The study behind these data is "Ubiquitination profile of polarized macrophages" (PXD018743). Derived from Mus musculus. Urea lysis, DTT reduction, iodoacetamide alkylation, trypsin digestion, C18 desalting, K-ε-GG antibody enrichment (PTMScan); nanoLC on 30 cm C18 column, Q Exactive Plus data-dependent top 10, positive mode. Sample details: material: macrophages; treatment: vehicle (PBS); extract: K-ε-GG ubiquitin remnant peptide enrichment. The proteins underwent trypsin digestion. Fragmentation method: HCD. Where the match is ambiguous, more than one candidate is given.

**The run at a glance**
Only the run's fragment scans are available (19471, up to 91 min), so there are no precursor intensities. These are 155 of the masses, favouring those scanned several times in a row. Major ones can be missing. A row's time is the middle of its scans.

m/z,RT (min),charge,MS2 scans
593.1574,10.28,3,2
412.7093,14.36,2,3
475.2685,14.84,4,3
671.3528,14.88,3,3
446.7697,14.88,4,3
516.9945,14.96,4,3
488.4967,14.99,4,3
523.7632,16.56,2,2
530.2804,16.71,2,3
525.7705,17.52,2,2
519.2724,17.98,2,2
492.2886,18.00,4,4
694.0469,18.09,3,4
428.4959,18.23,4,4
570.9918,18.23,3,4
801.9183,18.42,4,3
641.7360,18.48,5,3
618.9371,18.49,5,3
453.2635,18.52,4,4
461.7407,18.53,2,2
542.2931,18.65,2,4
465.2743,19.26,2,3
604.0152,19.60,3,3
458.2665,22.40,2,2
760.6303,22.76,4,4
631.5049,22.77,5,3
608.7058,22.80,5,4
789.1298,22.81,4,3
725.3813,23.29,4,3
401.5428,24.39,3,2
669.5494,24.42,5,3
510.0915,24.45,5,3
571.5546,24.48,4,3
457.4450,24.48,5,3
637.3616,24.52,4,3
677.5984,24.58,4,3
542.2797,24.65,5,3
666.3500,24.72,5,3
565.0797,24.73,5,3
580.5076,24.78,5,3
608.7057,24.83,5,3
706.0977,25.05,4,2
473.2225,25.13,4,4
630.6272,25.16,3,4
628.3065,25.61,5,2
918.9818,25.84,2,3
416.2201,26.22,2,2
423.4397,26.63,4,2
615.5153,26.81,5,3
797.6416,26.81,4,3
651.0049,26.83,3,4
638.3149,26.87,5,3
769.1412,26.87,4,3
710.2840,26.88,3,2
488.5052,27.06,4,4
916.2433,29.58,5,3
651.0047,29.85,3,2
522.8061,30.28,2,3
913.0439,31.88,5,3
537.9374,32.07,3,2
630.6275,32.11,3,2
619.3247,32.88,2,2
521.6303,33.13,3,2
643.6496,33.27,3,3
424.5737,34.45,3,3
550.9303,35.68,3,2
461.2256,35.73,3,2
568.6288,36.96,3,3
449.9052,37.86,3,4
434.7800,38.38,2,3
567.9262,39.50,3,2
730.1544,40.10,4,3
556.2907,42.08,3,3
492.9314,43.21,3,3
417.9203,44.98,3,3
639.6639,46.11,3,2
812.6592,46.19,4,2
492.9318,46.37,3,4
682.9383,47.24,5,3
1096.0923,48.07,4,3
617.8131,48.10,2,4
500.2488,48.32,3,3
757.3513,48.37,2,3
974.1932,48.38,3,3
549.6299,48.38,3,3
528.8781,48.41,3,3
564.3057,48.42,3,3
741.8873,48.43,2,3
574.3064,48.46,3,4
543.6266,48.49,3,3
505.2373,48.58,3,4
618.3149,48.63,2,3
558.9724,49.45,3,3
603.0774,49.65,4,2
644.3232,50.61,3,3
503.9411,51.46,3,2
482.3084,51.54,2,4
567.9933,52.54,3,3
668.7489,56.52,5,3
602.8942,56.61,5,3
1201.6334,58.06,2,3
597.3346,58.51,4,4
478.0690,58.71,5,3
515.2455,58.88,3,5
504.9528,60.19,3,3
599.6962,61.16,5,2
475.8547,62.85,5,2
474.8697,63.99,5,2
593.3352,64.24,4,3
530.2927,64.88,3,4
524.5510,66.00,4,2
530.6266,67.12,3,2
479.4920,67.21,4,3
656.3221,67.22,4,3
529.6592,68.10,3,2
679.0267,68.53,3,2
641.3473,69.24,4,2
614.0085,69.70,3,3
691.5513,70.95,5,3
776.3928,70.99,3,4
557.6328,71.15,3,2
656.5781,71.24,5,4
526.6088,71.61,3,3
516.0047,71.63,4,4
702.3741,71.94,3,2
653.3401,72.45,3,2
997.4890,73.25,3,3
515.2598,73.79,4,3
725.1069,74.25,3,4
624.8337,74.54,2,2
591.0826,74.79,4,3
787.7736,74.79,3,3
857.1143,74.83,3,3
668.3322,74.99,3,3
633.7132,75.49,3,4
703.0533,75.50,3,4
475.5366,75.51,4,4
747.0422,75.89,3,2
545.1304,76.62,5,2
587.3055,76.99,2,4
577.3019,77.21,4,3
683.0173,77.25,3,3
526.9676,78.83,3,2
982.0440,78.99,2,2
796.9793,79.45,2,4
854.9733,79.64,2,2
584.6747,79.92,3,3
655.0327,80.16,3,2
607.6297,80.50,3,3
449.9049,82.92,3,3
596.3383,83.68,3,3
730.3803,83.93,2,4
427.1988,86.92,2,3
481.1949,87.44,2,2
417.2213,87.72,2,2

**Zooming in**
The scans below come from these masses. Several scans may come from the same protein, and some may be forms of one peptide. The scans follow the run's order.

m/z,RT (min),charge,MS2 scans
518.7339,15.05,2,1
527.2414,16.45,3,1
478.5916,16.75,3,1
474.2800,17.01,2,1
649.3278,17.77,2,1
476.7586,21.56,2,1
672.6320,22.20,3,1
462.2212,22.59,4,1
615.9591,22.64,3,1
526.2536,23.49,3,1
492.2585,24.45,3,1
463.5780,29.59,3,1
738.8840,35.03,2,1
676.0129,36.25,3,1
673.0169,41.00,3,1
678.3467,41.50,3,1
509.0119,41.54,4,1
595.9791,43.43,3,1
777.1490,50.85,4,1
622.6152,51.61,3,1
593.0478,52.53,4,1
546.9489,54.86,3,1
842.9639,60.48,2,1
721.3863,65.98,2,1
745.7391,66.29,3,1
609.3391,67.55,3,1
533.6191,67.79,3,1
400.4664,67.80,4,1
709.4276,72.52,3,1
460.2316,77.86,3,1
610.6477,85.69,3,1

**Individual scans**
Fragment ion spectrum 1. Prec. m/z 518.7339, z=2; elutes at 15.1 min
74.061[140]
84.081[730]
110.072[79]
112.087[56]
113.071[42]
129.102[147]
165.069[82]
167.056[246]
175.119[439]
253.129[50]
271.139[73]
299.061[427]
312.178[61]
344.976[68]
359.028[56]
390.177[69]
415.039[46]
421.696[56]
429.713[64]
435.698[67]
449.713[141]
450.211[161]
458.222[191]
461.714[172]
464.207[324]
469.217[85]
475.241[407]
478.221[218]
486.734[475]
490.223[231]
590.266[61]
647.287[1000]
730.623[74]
Peptide call: M[Oxidation]K[GG]GDYHR
Assignment confidence: near certain
Alternatives: none found
Protein: 14-3-3 protein epsilon (Ywhae, P62259)
Fragment annotation:
ion	m/z
y5	647.287
precursor-64^2	486.734
y1	175.119
y3	475.241
H immonium	110.072
b2	390.177
y4	590.266
y2	312.178
R-17 immonium	112.087

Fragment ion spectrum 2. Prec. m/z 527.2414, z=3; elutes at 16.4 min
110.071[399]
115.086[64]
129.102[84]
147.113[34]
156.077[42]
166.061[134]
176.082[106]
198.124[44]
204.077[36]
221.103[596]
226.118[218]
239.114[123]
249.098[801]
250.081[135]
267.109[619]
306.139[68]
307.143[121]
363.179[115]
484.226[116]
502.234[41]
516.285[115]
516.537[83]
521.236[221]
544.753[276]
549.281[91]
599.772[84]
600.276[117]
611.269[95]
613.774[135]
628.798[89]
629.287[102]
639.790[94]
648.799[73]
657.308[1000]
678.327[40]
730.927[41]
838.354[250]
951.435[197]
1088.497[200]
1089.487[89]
Peptide call: EHPQHLC[Carbamidomethyl]EK[GG]C[Carbamidomethyl]K
Assignment confidence: near certain
Alternatives: none found
Protein: Zinc finger CCHC domain-containing protein 24 (Zcchc24, B2RVL6)
Fragment annotation:
ion	m/z
y9^2	657.308
b2-18	249.098
b2	267.109
H immonium	110.071
y7^2	544.753
y5	838.354
precursor-18^3	521.236
PQ internal	226.118
y7	1088.497
y6	951.435
a2	239.114
y2	307.143
y8-18^2 iso1	600.276
y10^3	484.226
HPQ internal	363.179
b5-18	611.269
y3	549.281
y1-18	129.102
y8-18^2	599.772
y9-17^2	648.799
b5-18^2	306.139
PQ-28 internal	198.124
y4	678.327
y1	147.113

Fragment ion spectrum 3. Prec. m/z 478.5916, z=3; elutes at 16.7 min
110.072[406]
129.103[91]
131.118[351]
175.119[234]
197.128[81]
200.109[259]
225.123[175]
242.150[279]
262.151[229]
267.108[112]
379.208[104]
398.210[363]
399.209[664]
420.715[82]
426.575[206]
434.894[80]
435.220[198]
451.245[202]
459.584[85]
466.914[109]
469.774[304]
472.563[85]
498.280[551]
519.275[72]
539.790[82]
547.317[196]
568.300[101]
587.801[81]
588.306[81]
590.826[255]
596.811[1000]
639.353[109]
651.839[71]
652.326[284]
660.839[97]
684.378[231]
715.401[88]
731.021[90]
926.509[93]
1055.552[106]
Peptide call: LQHEK[GG]SVVHSR
Assignment confidence: near certain
Alternatives: none found
Protein: Telomerase protein component 1 (Tep1, P97499)
Fragment annotation:
ion	m/z
y9^2	596.811
y3	399.209
y4	498.280
H immonium	110.072
y9^3	398.210
y10-17^2	652.326
b2	242.150
y3^2	200.109
y1	175.119
y6	684.378
y2	262.151
b2-17	225.123
HE internal	267.108
y8	1055.552
b3	379.208
y10^2	660.839
y7	926.509
y9-17^2	588.306
y9-18^2	587.801
y8-18^2	519.275
y10-18^2	651.839

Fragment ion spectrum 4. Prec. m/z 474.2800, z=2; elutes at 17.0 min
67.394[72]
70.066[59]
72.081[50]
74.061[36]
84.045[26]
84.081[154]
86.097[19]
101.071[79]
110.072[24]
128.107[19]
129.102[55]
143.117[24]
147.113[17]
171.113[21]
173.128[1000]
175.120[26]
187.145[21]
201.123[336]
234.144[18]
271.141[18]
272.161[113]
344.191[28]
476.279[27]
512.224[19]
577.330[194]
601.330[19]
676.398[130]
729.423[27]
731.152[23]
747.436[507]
Peptide call: TVAVTK[GG]SK
Assignment confidence: near certain
Alternatives: none found
Protein: Beta-glucuronidase (Gusb, P12265)
Fragment annotation:
ion	m/z
a2	173.128
y6	747.436
b2	201.123
y4	577.330
K-17 immonium	84.081
y5	676.398
b3	272.161
y1-18	129.102
V immonium	72.081
a1	74.061
TK[GG] internal	344.191
y6-18	729.423
y3	476.279
VA-28 internal	143.117
VA internal	171.113
y2	234.144
y1	147.113

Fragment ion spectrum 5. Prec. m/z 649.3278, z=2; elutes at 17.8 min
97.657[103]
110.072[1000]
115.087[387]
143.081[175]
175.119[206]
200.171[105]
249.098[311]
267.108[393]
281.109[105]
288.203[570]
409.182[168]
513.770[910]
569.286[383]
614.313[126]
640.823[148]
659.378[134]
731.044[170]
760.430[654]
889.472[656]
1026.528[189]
Peptide call: AAEHETK[GG]ELR
Assignment confidence: near certain
Alternatives: none found
Protein: Equilibrative nucleobase transporter 1 (Slc43a3, A2AVZ9)
Fragment annotation:
ion	m/z
H immonium	110.072
y7^2	513.770
y6	889.472
y5	760.430
y2	288.203
EH internal	267.108
a2	115.087
y8-18^2	569.286
EH-18 internal	249.098
y1	175.119
y7	1026.528
b2	143.081
b4	409.182
y4	659.378

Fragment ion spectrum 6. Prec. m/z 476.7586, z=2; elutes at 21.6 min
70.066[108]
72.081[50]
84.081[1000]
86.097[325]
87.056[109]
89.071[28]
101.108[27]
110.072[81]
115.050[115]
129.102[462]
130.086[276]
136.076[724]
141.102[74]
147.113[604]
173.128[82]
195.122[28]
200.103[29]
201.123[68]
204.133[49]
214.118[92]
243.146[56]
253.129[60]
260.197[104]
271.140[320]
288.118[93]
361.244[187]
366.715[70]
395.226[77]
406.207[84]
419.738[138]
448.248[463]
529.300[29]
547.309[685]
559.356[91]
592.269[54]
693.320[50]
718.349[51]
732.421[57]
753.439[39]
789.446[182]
Peptide call: YK[GG]ADTLK
Assignment confidence: near certain
Alternatives: none found
Protein: Translation initiation factor eIF2B subunit alpha (Eif2b1, Q99LC8)
Fragment annotation:
ion	m/z
K-17 immonium	84.081
Y immonium	136.076
y5	547.309
y1	147.113
y1-18	129.102
L/I immonium	86.097
y1-17	130.086
y3	361.244
y6	789.446
y2	260.197
ADT internal	288.118
b2	406.207
y6^2	395.226
b4	592.269
b5	693.320
y5-18	529.300
K immonium	101.108

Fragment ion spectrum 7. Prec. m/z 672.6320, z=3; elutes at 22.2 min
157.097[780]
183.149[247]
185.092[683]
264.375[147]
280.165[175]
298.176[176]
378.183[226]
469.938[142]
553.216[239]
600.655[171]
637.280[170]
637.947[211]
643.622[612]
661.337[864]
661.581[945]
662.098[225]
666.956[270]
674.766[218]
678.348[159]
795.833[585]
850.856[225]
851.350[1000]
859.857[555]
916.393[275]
Peptide call: SPIQK[GG]NEGC[Carbamidomethyl]NHMQC[Carbamidomethyl]AK
Assignment confidence: very likely
Alternatives: none found
Protein: Ankyrin repeat and IBR domain-containing protein 1 (Ankib1, Q6ZPS6)
Fragment annotation:
ion	m/z
y13-17^2	851.350
a2	157.097
b2	185.092
y15^3	643.622
y12^2	795.833
y13^2	859.857
y14^2	916.393
precursor-17^3	666.956
y9^2	553.216
y3	378.183
y13-18^2	850.856
y11^2	674.766
b3	298.176
b3-18	280.165
y5	637.280

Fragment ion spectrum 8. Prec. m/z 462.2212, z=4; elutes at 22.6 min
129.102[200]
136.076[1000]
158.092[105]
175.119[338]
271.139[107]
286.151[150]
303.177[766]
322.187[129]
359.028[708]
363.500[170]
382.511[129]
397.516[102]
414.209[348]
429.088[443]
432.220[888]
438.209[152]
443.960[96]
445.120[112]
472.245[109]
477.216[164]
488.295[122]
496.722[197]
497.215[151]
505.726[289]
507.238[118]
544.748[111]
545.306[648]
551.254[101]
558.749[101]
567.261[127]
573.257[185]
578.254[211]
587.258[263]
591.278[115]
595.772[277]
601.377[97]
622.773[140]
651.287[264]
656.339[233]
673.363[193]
Peptide call: YK[GG]NHEHSYQLEQR
Assignment confidence: near certain
Alternatives: none found
Protein: Ankyrin repeat and IBR domain-containing protein 1 (Ankib1, Q6ZPS6)
Fragment annotation:
ion	m/z
Y immonium	136.076
y3	432.220
y2	303.177
y4	545.306
y3-18	414.209
y1	175.119
b7^2	505.726
b9^2	651.287
b8^2	587.258
y5-17	656.339
b8-18^2	578.254
b7-18^2	496.722
y5	673.363
b7-17^2	497.215
y2-17	286.151
y1-17	158.092

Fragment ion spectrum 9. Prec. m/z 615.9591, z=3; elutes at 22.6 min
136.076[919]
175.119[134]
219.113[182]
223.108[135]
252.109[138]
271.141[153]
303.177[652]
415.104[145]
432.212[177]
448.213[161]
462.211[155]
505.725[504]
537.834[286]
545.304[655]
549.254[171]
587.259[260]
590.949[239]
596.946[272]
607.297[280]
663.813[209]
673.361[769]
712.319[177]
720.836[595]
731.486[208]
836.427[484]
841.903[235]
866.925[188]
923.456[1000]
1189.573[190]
The same neutral mass as scan 8, at another charge and at about the same time. Recurring here: scan 8's b7^2, b8^2, y1, y2, y4 and y5.
Peptide call: YK[GG]NHEHSYQLEQR
Assignment confidence: near certain
Alternatives: none found
Protein: Ankyrin repeat and IBR domain-containing protein 1 (Ankib1, Q6ZPS6)
Fragment annotation:
ion	m/z
y7	923.456
Y immonium	136.076
y5	673.361
y4	545.304
y2	303.177
y11^2	720.836
b7^2	505.725
y6	836.427
b8^2	587.259
y12^2	841.903
y10^2	663.813
y9	1189.573
y11-17^2	712.319
b6^2	462.211
NH internal	252.109
y1	175.119

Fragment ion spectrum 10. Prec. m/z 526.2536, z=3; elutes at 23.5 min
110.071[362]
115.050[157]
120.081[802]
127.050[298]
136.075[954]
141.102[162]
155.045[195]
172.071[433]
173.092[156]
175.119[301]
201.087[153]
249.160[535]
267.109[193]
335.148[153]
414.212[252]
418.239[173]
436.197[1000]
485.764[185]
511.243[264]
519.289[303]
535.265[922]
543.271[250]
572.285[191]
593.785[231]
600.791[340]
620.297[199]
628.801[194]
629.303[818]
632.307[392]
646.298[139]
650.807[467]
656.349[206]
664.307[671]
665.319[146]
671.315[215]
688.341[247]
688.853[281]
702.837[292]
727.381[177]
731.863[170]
Peptide call: YLHEQK[GG]EVTC[Carbamidomethyl]R
Assignment confidence: near certain
Alternatives: none found
Protein: Telomerase protein component 1 (Tep1, P97499)
Fragment annotation:
ion	m/z
y3	436.197
Y immonium	136.075
y4	535.265
y5	664.307
a2	249.160
y9^2	650.807
H immonium	110.071
y1	175.119
b3	414.212
b5	671.315
HE internal	267.109
y2	335.148
y5-18	646.298

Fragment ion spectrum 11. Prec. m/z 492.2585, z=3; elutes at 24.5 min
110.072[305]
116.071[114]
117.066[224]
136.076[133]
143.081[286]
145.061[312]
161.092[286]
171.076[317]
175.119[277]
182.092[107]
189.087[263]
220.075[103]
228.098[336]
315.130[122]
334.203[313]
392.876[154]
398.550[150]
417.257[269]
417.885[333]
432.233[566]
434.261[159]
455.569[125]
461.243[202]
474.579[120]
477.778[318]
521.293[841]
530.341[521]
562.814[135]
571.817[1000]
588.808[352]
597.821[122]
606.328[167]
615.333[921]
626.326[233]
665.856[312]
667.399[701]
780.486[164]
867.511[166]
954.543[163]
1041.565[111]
Peptide call: GSTSTSSSLHLK[GG]R
Assignment confidence: near certain
Alternatives: none found
Protein: Telomerase protein component 1 (Tep1, P97499)
Fragment annotation:
ion	m/z
y9^2	571.817
y10^2	615.333
y8^2	521.293
y4	667.399
y3	530.341
b3-18	228.098
y7^2	477.778
ST-18 internal	171.076
y4^2	334.203
b2	145.061
y11^2	665.856
H immonium	110.072
ST-28 internal	161.092
y1	175.119
y2	417.257
ST internal	189.087
a2	117.066
y10-18^2	606.328
y6	867.511
y5	780.486
y7	954.543
y6^2	434.261
y9-18^2	562.814
b4-18	315.130

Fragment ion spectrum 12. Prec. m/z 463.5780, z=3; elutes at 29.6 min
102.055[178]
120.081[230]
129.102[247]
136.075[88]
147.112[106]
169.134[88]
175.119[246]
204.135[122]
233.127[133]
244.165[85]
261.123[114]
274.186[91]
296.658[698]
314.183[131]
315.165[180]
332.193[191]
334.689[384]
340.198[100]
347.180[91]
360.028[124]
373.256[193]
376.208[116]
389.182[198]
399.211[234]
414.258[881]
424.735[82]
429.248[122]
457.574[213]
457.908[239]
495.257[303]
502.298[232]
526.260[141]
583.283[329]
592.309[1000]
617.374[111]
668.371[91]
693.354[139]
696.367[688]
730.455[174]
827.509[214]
Peptide call: PK[GG]GEGLTPYQGK
Assignment confidence: near certain
Alternatives: none found
Protein: Zinc finger CCHC domain-containing protein 24 (Zcchc24, B2RVL6)
Fragment annotation:
ion	m/z
y5	592.309
y5^2	296.658
b6	696.367
b5	583.283
y4	495.257
y1-18	129.102
precursor-18^3 iso1	457.908
b7^2	399.211
precursor-18^3	457.574
PYQ internal	389.182
y3	332.193
y3-17	315.165
E immonium	102.055
b4	526.260
y6	693.354
PY-28 internal	233.127
y3-18	314.183
y2	204.135
PY internal	261.123
y1	147.112
b2	340.198
y6^2	347.180
a6	668.371
Y immonium	136.075

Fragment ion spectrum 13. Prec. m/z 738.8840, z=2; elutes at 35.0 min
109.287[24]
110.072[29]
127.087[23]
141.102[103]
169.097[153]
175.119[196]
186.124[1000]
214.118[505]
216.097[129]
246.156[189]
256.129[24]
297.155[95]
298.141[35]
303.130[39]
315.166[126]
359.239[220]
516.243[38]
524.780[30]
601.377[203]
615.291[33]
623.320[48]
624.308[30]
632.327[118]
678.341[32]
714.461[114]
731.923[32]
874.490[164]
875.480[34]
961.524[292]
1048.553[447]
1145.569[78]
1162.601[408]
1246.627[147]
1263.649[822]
Peptide call: NVTNSSC[Carbamidomethyl]LK[GG]LAR
Assignment confidence: near certain
Alternatives: none found
Protein: WD repeat and SOCS box-containing protein 1 (Wsb1, O54927)
Fragment annotation:
ion	m/z
a2	186.124
y10	1263.649
b2	214.118
y8	1048.553
y9	1162.601
y7	961.524
y3	359.239
y4	601.377
y1	175.119
y2	246.156
y6	874.490
y10-17	1246.627
TN internal	216.097
b3	315.166
y10^2	632.327
y5	714.461
b3-18	297.155
y9-17	1145.569
y10-18^2	623.320
TNS internal	303.130
b5	516.243
b3-17	298.141
y8^2	524.780

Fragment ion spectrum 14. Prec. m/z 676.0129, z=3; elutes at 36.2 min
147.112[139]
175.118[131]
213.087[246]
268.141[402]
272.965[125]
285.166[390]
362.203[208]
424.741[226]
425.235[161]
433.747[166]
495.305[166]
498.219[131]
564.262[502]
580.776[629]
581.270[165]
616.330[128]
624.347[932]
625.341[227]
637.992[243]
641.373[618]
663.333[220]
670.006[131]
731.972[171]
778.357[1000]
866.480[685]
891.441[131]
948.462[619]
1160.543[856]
Peptide call: QRPLEK[GG]PDGLDVSDQSK
Assignment confidence: near certain
Alternatives: none found
Protein: Zinc finger CCHC domain-containing protein 24 (Zcchc24, B2RVL6)
Fragment annotation:
ion	m/z
y7	778.357
b5	624.347
y11	1160.543
b6	866.480
y11^2	580.776
y9	948.462
y5	564.262
b2-17	268.141
b2	285.166
PD internal	213.087
b6-18^2	424.741
y6	663.333
y3	362.203
b4	495.305
b6^2	433.747
b6-17^2	425.235
y1	147.112
precursor-18^3	670.006
y8	891.441
PDGLD internal	498.219
b10-17^2	616.330

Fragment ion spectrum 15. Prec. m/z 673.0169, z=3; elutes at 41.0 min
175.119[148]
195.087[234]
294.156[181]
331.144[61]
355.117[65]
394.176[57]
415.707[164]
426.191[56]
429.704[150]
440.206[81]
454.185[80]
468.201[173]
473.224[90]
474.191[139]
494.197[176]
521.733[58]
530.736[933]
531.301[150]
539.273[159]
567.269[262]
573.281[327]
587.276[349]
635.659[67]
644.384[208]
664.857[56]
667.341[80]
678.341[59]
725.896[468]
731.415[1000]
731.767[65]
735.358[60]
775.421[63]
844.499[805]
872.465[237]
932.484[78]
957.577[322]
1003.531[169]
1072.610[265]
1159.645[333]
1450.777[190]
Peptide call: LC[Carbamidomethyl]GHVPGHSDILSLK[GG]NR
Assignment confidence: near certain
Alternatives: none found
Protein: Telomerase protein component 1 (Tep1, P97499)
Fragment annotation:
ion	m/z
y5	731.415
b10^2	530.736
y6	844.499
y12^2	725.896
b11^2	587.276
y9	1159.645
y7	957.577
y8	1072.610
b5	567.269
y15^2	872.465
GH internal	195.087
y4	644.384
y12	1450.777
GHV internal	294.156
PGHSD internal	494.197
b4	468.201
a5	539.273
b8^2	429.704
y3	531.301
y1	175.119
b9^2	473.224
a4	440.206
precursor-17^3	667.341
C[Carbamidomethyl]GHV internal	454.185
C[Carbamidomethyl]GH internal	355.117
y13^2	775.421
b3	331.144
b10-18^2	521.733

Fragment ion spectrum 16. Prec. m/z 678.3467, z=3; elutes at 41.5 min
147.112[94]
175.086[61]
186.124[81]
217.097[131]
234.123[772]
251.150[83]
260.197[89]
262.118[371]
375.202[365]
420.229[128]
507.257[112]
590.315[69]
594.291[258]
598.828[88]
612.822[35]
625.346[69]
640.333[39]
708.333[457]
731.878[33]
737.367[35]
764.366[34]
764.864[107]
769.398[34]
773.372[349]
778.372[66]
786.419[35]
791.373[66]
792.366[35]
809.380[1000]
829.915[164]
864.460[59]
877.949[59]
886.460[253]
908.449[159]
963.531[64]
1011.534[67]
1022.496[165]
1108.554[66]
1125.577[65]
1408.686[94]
Peptide call: NFLLHGSK[GG]NVTNSSC[Carbamidomethyl]LK
Assignment confidence: near certain
Alternatives: none found
Protein: WD repeat and SOCS box-containing protein 1 (Wsb1, O54927)
Fragment annotation:
ion	m/z
y7	809.380
a2	234.123
y6	708.333
b2	262.118
b3	375.202
y13^2	773.372
y5	594.291
y15^2	886.460
y9	1022.496
y14^2	829.915
y8	908.449
y3	420.229
y4	507.257
y13-17^2	764.864
y1	147.112
y12	1408.686
y2	260.197
LH internal	251.150
b5	625.346
b8	1011.534
b9-17	1108.554
y7-18	791.373
b9	1125.577
y15-17^2	877.949
y16^3	640.333
b10^2	612.822
b7	769.398
y13-18^2	764.366

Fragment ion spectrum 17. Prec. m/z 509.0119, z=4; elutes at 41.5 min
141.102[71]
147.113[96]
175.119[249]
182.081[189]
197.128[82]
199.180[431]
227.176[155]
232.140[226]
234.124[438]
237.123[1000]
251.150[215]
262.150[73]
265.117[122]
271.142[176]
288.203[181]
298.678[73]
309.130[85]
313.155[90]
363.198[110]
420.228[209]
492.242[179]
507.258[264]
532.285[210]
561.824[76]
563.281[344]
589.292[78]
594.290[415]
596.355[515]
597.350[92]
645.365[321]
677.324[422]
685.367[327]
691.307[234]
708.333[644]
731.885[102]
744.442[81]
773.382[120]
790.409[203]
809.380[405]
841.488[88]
The same neutral mass as scan 16, in a different charge state and at about the same time. Recurring here: that scan's y1, y3, y4, y5, y6 and y7.
Peptide call: NFLLHGSK[GG]NVTNSSC[Carbamidomethyl]LK
Assignment confidence: very likely
Alternatives: none found
Protein: WD repeat and SOCS box-containing protein 1 (Wsb1, O54927)
Fragment annotation:
ion	m/z
y6	708.333
a2	234.124
y5	594.290
y7	809.380
y4	507.258
y6-17	691.307
y3	420.228
y1	147.113

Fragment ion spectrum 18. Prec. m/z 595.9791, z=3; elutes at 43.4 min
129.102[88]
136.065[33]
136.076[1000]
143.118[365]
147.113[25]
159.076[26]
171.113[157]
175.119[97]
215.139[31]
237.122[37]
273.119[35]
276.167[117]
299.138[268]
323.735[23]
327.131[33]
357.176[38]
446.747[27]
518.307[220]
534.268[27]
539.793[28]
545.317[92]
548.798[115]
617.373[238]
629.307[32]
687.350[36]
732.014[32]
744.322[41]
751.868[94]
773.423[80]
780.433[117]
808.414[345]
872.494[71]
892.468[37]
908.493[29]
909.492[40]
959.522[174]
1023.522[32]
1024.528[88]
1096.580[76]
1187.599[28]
Peptide call: AVLENYHSVLDQK[GG]R
Assignment confidence: near certain
Alternatives: none found
Protein: Beta-glucuronidase (Gusb, P12265)
Fragment annotation:
ion	m/z
Y immonium	136.076
a2	143.118
y12^2	808.414
y7	959.522
b2	171.113
y8^2	548.798
y1	175.119
y11^2	751.868
y3	545.317
y5	773.423
y8	1096.580
y6	872.494
LEN internal	357.176
y10^2	687.350
y8-18^2	539.793

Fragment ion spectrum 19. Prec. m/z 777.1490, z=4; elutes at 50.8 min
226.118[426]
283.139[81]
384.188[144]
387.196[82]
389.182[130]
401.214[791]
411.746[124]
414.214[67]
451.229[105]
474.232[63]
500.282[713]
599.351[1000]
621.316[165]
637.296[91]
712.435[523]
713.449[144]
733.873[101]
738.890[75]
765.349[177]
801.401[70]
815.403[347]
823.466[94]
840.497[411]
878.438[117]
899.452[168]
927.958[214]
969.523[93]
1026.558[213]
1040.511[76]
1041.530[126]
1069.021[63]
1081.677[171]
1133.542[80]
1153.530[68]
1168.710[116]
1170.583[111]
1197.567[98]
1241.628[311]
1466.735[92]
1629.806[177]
Peptide call: LYHQSK[GG]GLEAPQYPAGPQGEQLVVPER
Assignment confidence: near certain
Alternatives: none found
Protein: SPRY domain-containing SOCS box protein 2 (Spsb2, O88838)
Fragment annotation:
ion	m/z
y5	599.351
y3	401.214
y4	500.282
y6	712.435
PQ internal	226.118
y7	840.497
b13^2	815.403
b10	1241.628
b16^2	927.958
y9	1026.558
b13	1629.806
b15^2	899.452
b10^2	621.316
y3-17	384.188
PQY internal	389.182
y7-18^2	411.746
b9	1170.583
PAGPQ internal	451.229
b12^2	733.873
b21^2	1197.567
y7-17	823.466
y8	969.523
b12	1466.735
SK[GG]G internal	387.196
GPQ internal	283.139
b20^2	1133.542
b18^2	1040.511
y14^2	738.890
b3	414.214
b19^2	1069.021

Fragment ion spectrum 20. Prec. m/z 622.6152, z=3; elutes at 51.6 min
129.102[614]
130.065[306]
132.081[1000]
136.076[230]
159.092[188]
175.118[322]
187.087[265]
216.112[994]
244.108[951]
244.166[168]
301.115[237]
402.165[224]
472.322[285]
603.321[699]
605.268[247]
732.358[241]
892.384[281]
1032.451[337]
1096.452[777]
Peptide call: GWDQGLLGM[Oxidation]C[Carbamidomethyl]EGEK[GG]R
Assignment confidence: near certain
Alternatives: none found
Protein: Peptidyl-prolyl cis-trans isomerase FKBP2 (Fkbp2, P45878)
Fragment annotation:
ion	m/z
a2	216.112
b2	244.108
y8	1096.452
y4	603.321
y8-64	1032.451
y1	175.118
y6	892.384
y9^2	605.268
y5	732.358
DQG internal	301.115
W immonium	159.092

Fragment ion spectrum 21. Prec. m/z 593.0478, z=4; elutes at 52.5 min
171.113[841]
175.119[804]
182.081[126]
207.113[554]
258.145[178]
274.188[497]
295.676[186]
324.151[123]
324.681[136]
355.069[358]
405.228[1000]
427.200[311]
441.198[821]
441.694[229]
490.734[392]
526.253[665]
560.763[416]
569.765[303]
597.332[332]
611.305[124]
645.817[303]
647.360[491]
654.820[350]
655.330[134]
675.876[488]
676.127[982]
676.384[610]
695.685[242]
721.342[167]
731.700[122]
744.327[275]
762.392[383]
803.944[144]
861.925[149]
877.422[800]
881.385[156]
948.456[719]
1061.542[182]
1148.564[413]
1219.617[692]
Peptide call: AVSFSHDGLHVASLADDK[GG]MVR
Assignment confidence: near certain
Alternatives: none found
Protein: WD repeat and SOCS box-containing protein 1 (Wsb1, O54927)
Fragment annotation:
ion	m/z
y3	405.228
b2	171.113
y1	175.119
y6	877.422
y7	948.456
y10	1219.617
b10^2	526.253
y2	274.188
y4	647.360
y9	1148.564
y5	762.392
b13^2	654.820
b13-18^2	645.817
b7	744.327
y8	1061.542
b3	258.145
b12^2	611.305

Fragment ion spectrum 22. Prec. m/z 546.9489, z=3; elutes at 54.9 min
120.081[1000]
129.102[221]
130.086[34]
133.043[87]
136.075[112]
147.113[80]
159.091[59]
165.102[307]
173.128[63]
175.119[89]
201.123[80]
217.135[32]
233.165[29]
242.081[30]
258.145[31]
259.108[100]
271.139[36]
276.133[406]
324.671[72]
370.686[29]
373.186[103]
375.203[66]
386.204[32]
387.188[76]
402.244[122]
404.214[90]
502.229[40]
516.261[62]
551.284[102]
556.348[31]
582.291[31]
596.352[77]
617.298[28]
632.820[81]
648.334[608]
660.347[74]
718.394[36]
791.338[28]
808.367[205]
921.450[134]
Peptide call: FQVTK[GG]LC[Carbamidomethyl]PFQEK
Assignment confidence: near certain
Alternatives: none found
Protein: General transcription factor IIH subunit 1 (Gtf2h1, Q9DBA9)
Fragment annotation:
ion	m/z
F immonium	120.081
y5	648.334
b2	276.133
y1-18	129.102
y6	808.367
y7	921.450
PFQ internal	373.186
y4	551.284
b2-17	259.108
y3	404.214
C(cam) immonium	133.043
y9^2	632.820
VT internal	201.123
y1	147.113
y3-17	387.188
y5^2	324.671
b3	375.203
VT-28 internal	173.128
K[GG]LC[Carbamidomethyl] internal	516.261
PFQE internal	502.229
b5	718.394
y1-17	130.086
y3-18	386.204
y8^2	582.291
VTK[GG]L internal	556.348
y2-18	258.145
y6-17	791.338

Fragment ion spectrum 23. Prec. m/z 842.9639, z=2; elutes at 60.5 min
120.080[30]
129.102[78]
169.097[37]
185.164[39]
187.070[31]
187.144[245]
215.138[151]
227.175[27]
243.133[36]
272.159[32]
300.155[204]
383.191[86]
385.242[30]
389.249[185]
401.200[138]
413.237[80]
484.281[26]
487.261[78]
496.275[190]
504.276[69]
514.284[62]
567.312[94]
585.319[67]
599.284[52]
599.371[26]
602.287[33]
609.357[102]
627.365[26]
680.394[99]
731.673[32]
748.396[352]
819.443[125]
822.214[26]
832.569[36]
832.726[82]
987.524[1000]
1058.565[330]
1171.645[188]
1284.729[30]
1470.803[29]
Peptide call: TIGELLAPAAPFDK[GG]K
Assignment confidence: near certain
Alternatives: none found
Protein: WD repeat and SOCS box-containing protein 1 (Wsb1, O54927)
Fragment annotation:
ion	m/z
y8	987.524
y5	748.396
y9	1058.565
a2	187.144
IGE internal	300.155
b5-18	496.275
y10	1171.645
y2	389.249
b2	215.138
b4	401.200
b6-18	609.357
b7-18	680.394
b4-18	383.191
IGEL internal	413.237
y1-18	129.102
y3	504.276
b5	514.284
PAAPFD internal	599.284
AP internal	169.097
EL internal	243.133
PFDK[GG] internal	602.287
b3	272.159
GE internal	187.070
F immonium	120.080
y11	1284.729
y13	1470.803
LL internal	227.175
a6	599.371
b6	627.365

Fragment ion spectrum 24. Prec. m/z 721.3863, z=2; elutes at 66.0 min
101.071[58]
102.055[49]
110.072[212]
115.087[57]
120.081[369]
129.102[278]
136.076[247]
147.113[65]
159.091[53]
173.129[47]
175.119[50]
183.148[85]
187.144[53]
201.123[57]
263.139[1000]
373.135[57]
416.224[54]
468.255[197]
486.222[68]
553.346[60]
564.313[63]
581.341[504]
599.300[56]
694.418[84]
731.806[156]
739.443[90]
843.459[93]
Peptide call: no confident match

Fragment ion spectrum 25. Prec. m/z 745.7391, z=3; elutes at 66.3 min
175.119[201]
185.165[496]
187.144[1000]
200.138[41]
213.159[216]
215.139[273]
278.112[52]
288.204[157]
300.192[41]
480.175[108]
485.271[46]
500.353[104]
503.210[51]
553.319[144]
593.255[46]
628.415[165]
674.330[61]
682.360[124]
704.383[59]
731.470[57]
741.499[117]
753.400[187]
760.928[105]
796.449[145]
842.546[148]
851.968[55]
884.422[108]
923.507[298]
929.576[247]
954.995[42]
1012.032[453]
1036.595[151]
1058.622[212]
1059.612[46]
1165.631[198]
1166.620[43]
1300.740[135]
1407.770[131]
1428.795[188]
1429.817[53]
Peptide call: LVSSEQALK[GG]ELGLAEHQLR
Assignment confidence: near certain
Alternatives: none found
Protein: Integrator complex subunit 11 (Ints11, Q9CWS4)
Fragment annotation:
ion	m/z
a2	185.165
y17^2	1012.032
y8	923.507
b2	213.159
y1	175.119
y10	1165.631
y6	753.400
y2	288.204
y9	1036.595
y13^2	796.449
y4	553.319
y11	1407.770
y5	682.360
y12^2	760.928
y11^2	704.383
y14-17^2	851.968
LK[GG]E internal	485.271
b3	300.192

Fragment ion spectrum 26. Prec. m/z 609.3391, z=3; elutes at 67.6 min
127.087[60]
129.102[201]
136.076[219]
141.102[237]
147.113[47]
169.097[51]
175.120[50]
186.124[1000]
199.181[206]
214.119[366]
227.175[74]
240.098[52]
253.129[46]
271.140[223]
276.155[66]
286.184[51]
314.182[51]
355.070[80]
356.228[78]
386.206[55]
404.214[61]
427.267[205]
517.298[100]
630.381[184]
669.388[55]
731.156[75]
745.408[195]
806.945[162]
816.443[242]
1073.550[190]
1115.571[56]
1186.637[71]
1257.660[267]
Peptide call: NVLK[GG]AIEQADLLQEK
Assignment confidence: near certain
Alternatives: none found
Protein: AP complex subunit sigma (Ap1s2, Q8BW87)
Fragment annotation:
ion	m/z
a2	186.124
b2	214.119
y11	1257.660
y7	816.443
LL-28 internal	199.181
LK[GG]A internal	427.267
y1-18	129.102
y6	745.408
y9	1073.550
y5	630.381
y13^2	806.945
y4	517.298
LK[GG] internal	356.228
LL internal	227.175
y10	1186.637
y2	276.155
y3	404.214
y3-18	386.206
K[GG]A internal	314.182
K[GG]A-28 internal	286.184
y1	147.113

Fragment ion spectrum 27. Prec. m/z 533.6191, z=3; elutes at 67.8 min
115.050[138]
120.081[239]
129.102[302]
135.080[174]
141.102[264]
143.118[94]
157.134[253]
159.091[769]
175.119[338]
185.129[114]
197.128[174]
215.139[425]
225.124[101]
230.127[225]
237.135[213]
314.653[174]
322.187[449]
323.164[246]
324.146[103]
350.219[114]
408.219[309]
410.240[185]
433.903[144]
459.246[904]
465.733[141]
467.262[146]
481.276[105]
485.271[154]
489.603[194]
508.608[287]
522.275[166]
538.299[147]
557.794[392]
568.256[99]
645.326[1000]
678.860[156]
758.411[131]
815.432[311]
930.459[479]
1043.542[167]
Peptide call: ELK[GG]ALDGLWHFR
Assignment confidence: near certain
Alternatives: none found
Protein: Beta-glucuronidase (Gusb, P12265)
Fragment annotation:
ion	m/z
y4	645.326
y3	459.246
W immonium	159.091
y7	930.459
y2	322.187
a2	215.139
y9^2	557.794
y1	175.119
y6	815.432
y6^2	408.219
AL-28 internal	157.134
y4^2	323.164
F immonium	120.081
y3^2	230.127
y4-17^2	314.653
y8	1043.542
y8^2	522.275
y10^2	678.860
b3	485.271
b4-18	538.299
b3-18	467.262
y7^2	465.733
y5	758.411
AL internal	185.129
WH internal	324.146
b2-18	225.124

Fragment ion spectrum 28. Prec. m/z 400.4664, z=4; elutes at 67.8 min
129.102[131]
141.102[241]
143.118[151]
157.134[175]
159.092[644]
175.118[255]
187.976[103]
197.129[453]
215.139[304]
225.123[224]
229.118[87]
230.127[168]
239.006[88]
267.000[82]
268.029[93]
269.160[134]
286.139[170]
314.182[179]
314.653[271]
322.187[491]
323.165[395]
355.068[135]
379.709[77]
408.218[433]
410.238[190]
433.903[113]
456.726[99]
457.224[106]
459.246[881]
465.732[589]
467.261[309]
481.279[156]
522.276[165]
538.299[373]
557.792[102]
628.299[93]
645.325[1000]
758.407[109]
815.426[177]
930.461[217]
The same neutral mass as scan 27, at another charge and at about the same time. Shared peaks include scan 27's y4^2, y5, y6, y6^2, y7, y7^2, y8^2 and y9^2.
Peptide call: ELK[GG]ALDGLWHFR
Assignment confidence: near certain
Alternatives: none found
Protein: Beta-glucuronidase (Gusb, P12265)
Fragment annotation:
ion	m/z
y4	645.325
y3	459.246
W immonium	159.092
y7^2	465.732
y2	322.187
y6^2	408.218
y4^2	323.165
b4-18	538.299
b3-18	467.261
a2	215.139
y4-17^2	314.653
y1	175.118
b2-18	225.123
y7	930.461
K[GG]A internal	314.182
y6	815.426
LDG internal	286.139
y3^2	230.127
y8^2	522.276
y5	758.407
y7-17^2	457.224
y9^2	557.792
y7-18^2	456.726
y4-17	628.299
LD internal	229.118
y5^2	379.709

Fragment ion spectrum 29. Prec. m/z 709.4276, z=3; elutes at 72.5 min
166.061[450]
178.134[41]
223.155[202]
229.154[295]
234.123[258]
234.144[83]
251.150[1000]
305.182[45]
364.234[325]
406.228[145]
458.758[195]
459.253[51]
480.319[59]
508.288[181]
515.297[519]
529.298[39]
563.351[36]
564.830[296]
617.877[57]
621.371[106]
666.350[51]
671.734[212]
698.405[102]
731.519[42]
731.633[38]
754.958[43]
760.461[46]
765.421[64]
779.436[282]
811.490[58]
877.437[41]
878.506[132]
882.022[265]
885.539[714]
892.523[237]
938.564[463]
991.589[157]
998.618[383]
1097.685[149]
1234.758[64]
Peptide call: IHLGSVTALHVLPGLLVTASK
Assignment confidence: near certain
Alternatives: none found
Protein: Telomerase protein component 1 (Tep1, P97499)
Fragment annotation:
ion	m/z
b2	251.150
y9	885.539
b10^2	515.297
y19^2	938.564
y10	998.618
b3	364.234
b11^2	564.830
b8	779.436
y18^2	882.022
b9	892.523
y20^3	671.734
a2	223.155
b5	508.288
y11	1097.685
y4	406.228
b12^2	621.371
b14^2	698.405
y2	234.144
y12	1234.758
PGLLV internal	480.319
b16^2	811.490
y12^2	617.877
y15^2	760.461
y3	305.182
b15^2	754.958

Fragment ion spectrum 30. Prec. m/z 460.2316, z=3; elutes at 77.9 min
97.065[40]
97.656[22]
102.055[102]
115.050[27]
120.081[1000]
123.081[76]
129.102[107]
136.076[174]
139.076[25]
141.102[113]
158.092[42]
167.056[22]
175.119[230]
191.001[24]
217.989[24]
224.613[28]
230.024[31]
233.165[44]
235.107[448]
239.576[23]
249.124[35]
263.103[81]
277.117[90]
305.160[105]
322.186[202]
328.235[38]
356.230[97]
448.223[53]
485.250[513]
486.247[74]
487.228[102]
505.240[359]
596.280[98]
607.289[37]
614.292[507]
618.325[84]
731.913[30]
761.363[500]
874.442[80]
Peptide call: DFK[GG]IFEYFR
Assignment confidence: near certain
Alternatives: none found
Protein: H(+)/Cl(-) exchange transporter 7 (Clcn7, O70496)
Fragment annotation:
ion	m/z
F immonium	120.081
y3	485.250
y4	614.292
y5	761.363
a2	235.107
b3	505.240
y1	175.119
y2	322.186
Y immonium	136.076
y2-17	305.160
E immonium	102.055
b3-18	487.228
y4-18	596.280
K[GG]I internal	356.230
FE internal	277.117
b4	618.325
b2	263.103
y6	874.442
y1-17	158.092
K[GG]I-28 internal	328.235
FE-28 internal	249.124

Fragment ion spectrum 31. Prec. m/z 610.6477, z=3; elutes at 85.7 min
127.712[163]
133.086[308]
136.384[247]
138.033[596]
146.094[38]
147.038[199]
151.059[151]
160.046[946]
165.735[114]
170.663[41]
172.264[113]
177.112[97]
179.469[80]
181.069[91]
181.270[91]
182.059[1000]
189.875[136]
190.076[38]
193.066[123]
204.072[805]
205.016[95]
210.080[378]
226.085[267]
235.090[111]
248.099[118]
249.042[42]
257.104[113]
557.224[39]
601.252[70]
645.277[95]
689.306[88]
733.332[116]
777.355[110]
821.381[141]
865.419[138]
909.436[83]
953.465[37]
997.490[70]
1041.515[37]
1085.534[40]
Peptide call: none found

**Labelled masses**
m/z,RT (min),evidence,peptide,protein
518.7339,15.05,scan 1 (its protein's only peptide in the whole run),M[Oxidation]K[GG]GDYHR,Ywhae (rests on one peptide)
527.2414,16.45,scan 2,EHPQHLC[Carbamidomethyl]EK[GG]C[Carbamidomethyl]K,Zcchc24
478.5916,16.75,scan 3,LQHEK[GG]SVVHSR,Tep1
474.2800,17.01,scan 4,TVAVTK[GG]SK,Gusb
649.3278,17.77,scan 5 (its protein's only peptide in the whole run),AAEHETK[GG]ELR,Slc43a3 (rests on one peptide)
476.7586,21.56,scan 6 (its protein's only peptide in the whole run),YK[GG]ADTLK,Eif2b1 (rests on one peptide)
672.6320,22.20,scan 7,SPIQK[GG]NEGC[Carbamidomethyl]NHMQC[Carbamidomethyl]AK,Ankib1
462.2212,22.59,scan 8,YK[GG]NHEHSYQLEQR,Ankib1
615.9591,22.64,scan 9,YK[GG]NHEHSYQLEQR,Ankib1
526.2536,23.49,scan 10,YLHEQK[GG]EVTC[Carbamidomethyl]R,Tep1
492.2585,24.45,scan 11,GSTSTSSSLHLK[GG]R,Tep1
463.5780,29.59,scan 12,PK[GG]GEGLTPYQGK,Zcchc24
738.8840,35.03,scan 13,NVTNSSC[Carbamidomethyl]LK[GG]LAR,Wsb1
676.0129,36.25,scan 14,QRPLEK[GG]PDGLDVSDQSK,Zcchc24
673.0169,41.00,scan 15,LC[Carbamidomethyl]GHVPGHSDILSLK[GG]NR,Tep1
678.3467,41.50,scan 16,NFLLHGSK[GG]NVTNSSC[Carbamidomethyl]LK,Wsb1
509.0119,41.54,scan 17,NFLLHGSK[GG]NVTNSSC[Carbamidomethyl]LK,Wsb1
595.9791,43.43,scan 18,AVLENYHSVLDQK[GG]R,Gusb
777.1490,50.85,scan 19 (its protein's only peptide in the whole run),LYHQSK[GG]GLEAPQYPAGPQGEQLVVPER,Spsb2 (rests on one peptide)
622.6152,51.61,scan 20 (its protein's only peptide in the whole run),GWDQGLLGM[Oxidation]C[Carbamidomethyl]EGEK[GG]R,Fkbp2 (rests on one peptide)
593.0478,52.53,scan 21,AVSFSHDGLHVASLADDK[GG]MVR,Wsb1
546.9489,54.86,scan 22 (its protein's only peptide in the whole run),FQVTK[GG]LC[Carbamidomethyl]PFQEK,Gtf2h1 (rests on one peptide)
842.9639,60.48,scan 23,TIGELLAPAAPFDK[GG]K,Wsb1
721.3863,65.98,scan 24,no label,-
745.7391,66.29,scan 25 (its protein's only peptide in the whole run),LVSSEQALK[GG]ELGLAEHQLR,Ints11 (rests on one peptide)
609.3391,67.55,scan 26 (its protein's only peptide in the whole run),NVLK[GG]AIEQADLLQEK,Ap1s2 (rests on one peptide)
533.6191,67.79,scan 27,ELK[GG]ALDGLWHFR,Gusb
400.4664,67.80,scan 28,ELK[GG]ALDGLWHFR,Gusb
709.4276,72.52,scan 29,IHLGSVTALHVLPGLLVTASK,Tep1
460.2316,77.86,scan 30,DFK[GG]IFEYFR,Clcn7
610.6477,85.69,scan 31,no label,-

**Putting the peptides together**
- Scans 2, 12 and 14: 3 peptides of Zinc finger CCHC domain-containing protein 24 (Zcchc24, B2RVL6). These scans cover residues 152-163 and 204-231 of its 241 residues.
- Scans 3, 10, 11, 15 and 29: 5 peptides of Telomerase protein component 1 (Tep1, P97499). These scans cover residues 4-20, 556-566, 1072-1082, 2359-2371 and 2555-2575 of its 2629 residues.
- Scans 4, 18, 27 and 28: 3 peptides of Beta-glucuronidase (Gusb, P12265). These scans cover residues 37-48, 324-331 and 560-573 of its 648 residues.
- Scans 7, 8 and 9: 2 peptides of Ankyrin repeat and IBR domain-containing protein 1 (Ankib1, Q6ZPS6). These scans cover residues 525-540 and 606-618 of its 1085 residues.
- Scans 13, 16, 17, 21 and 23: 4 peptides of WD repeat and SOCS box-containing protein 1 (Wsb1, O54927). These scans cover residues 18-32, 69-88 and 316-336 of its 421 residues.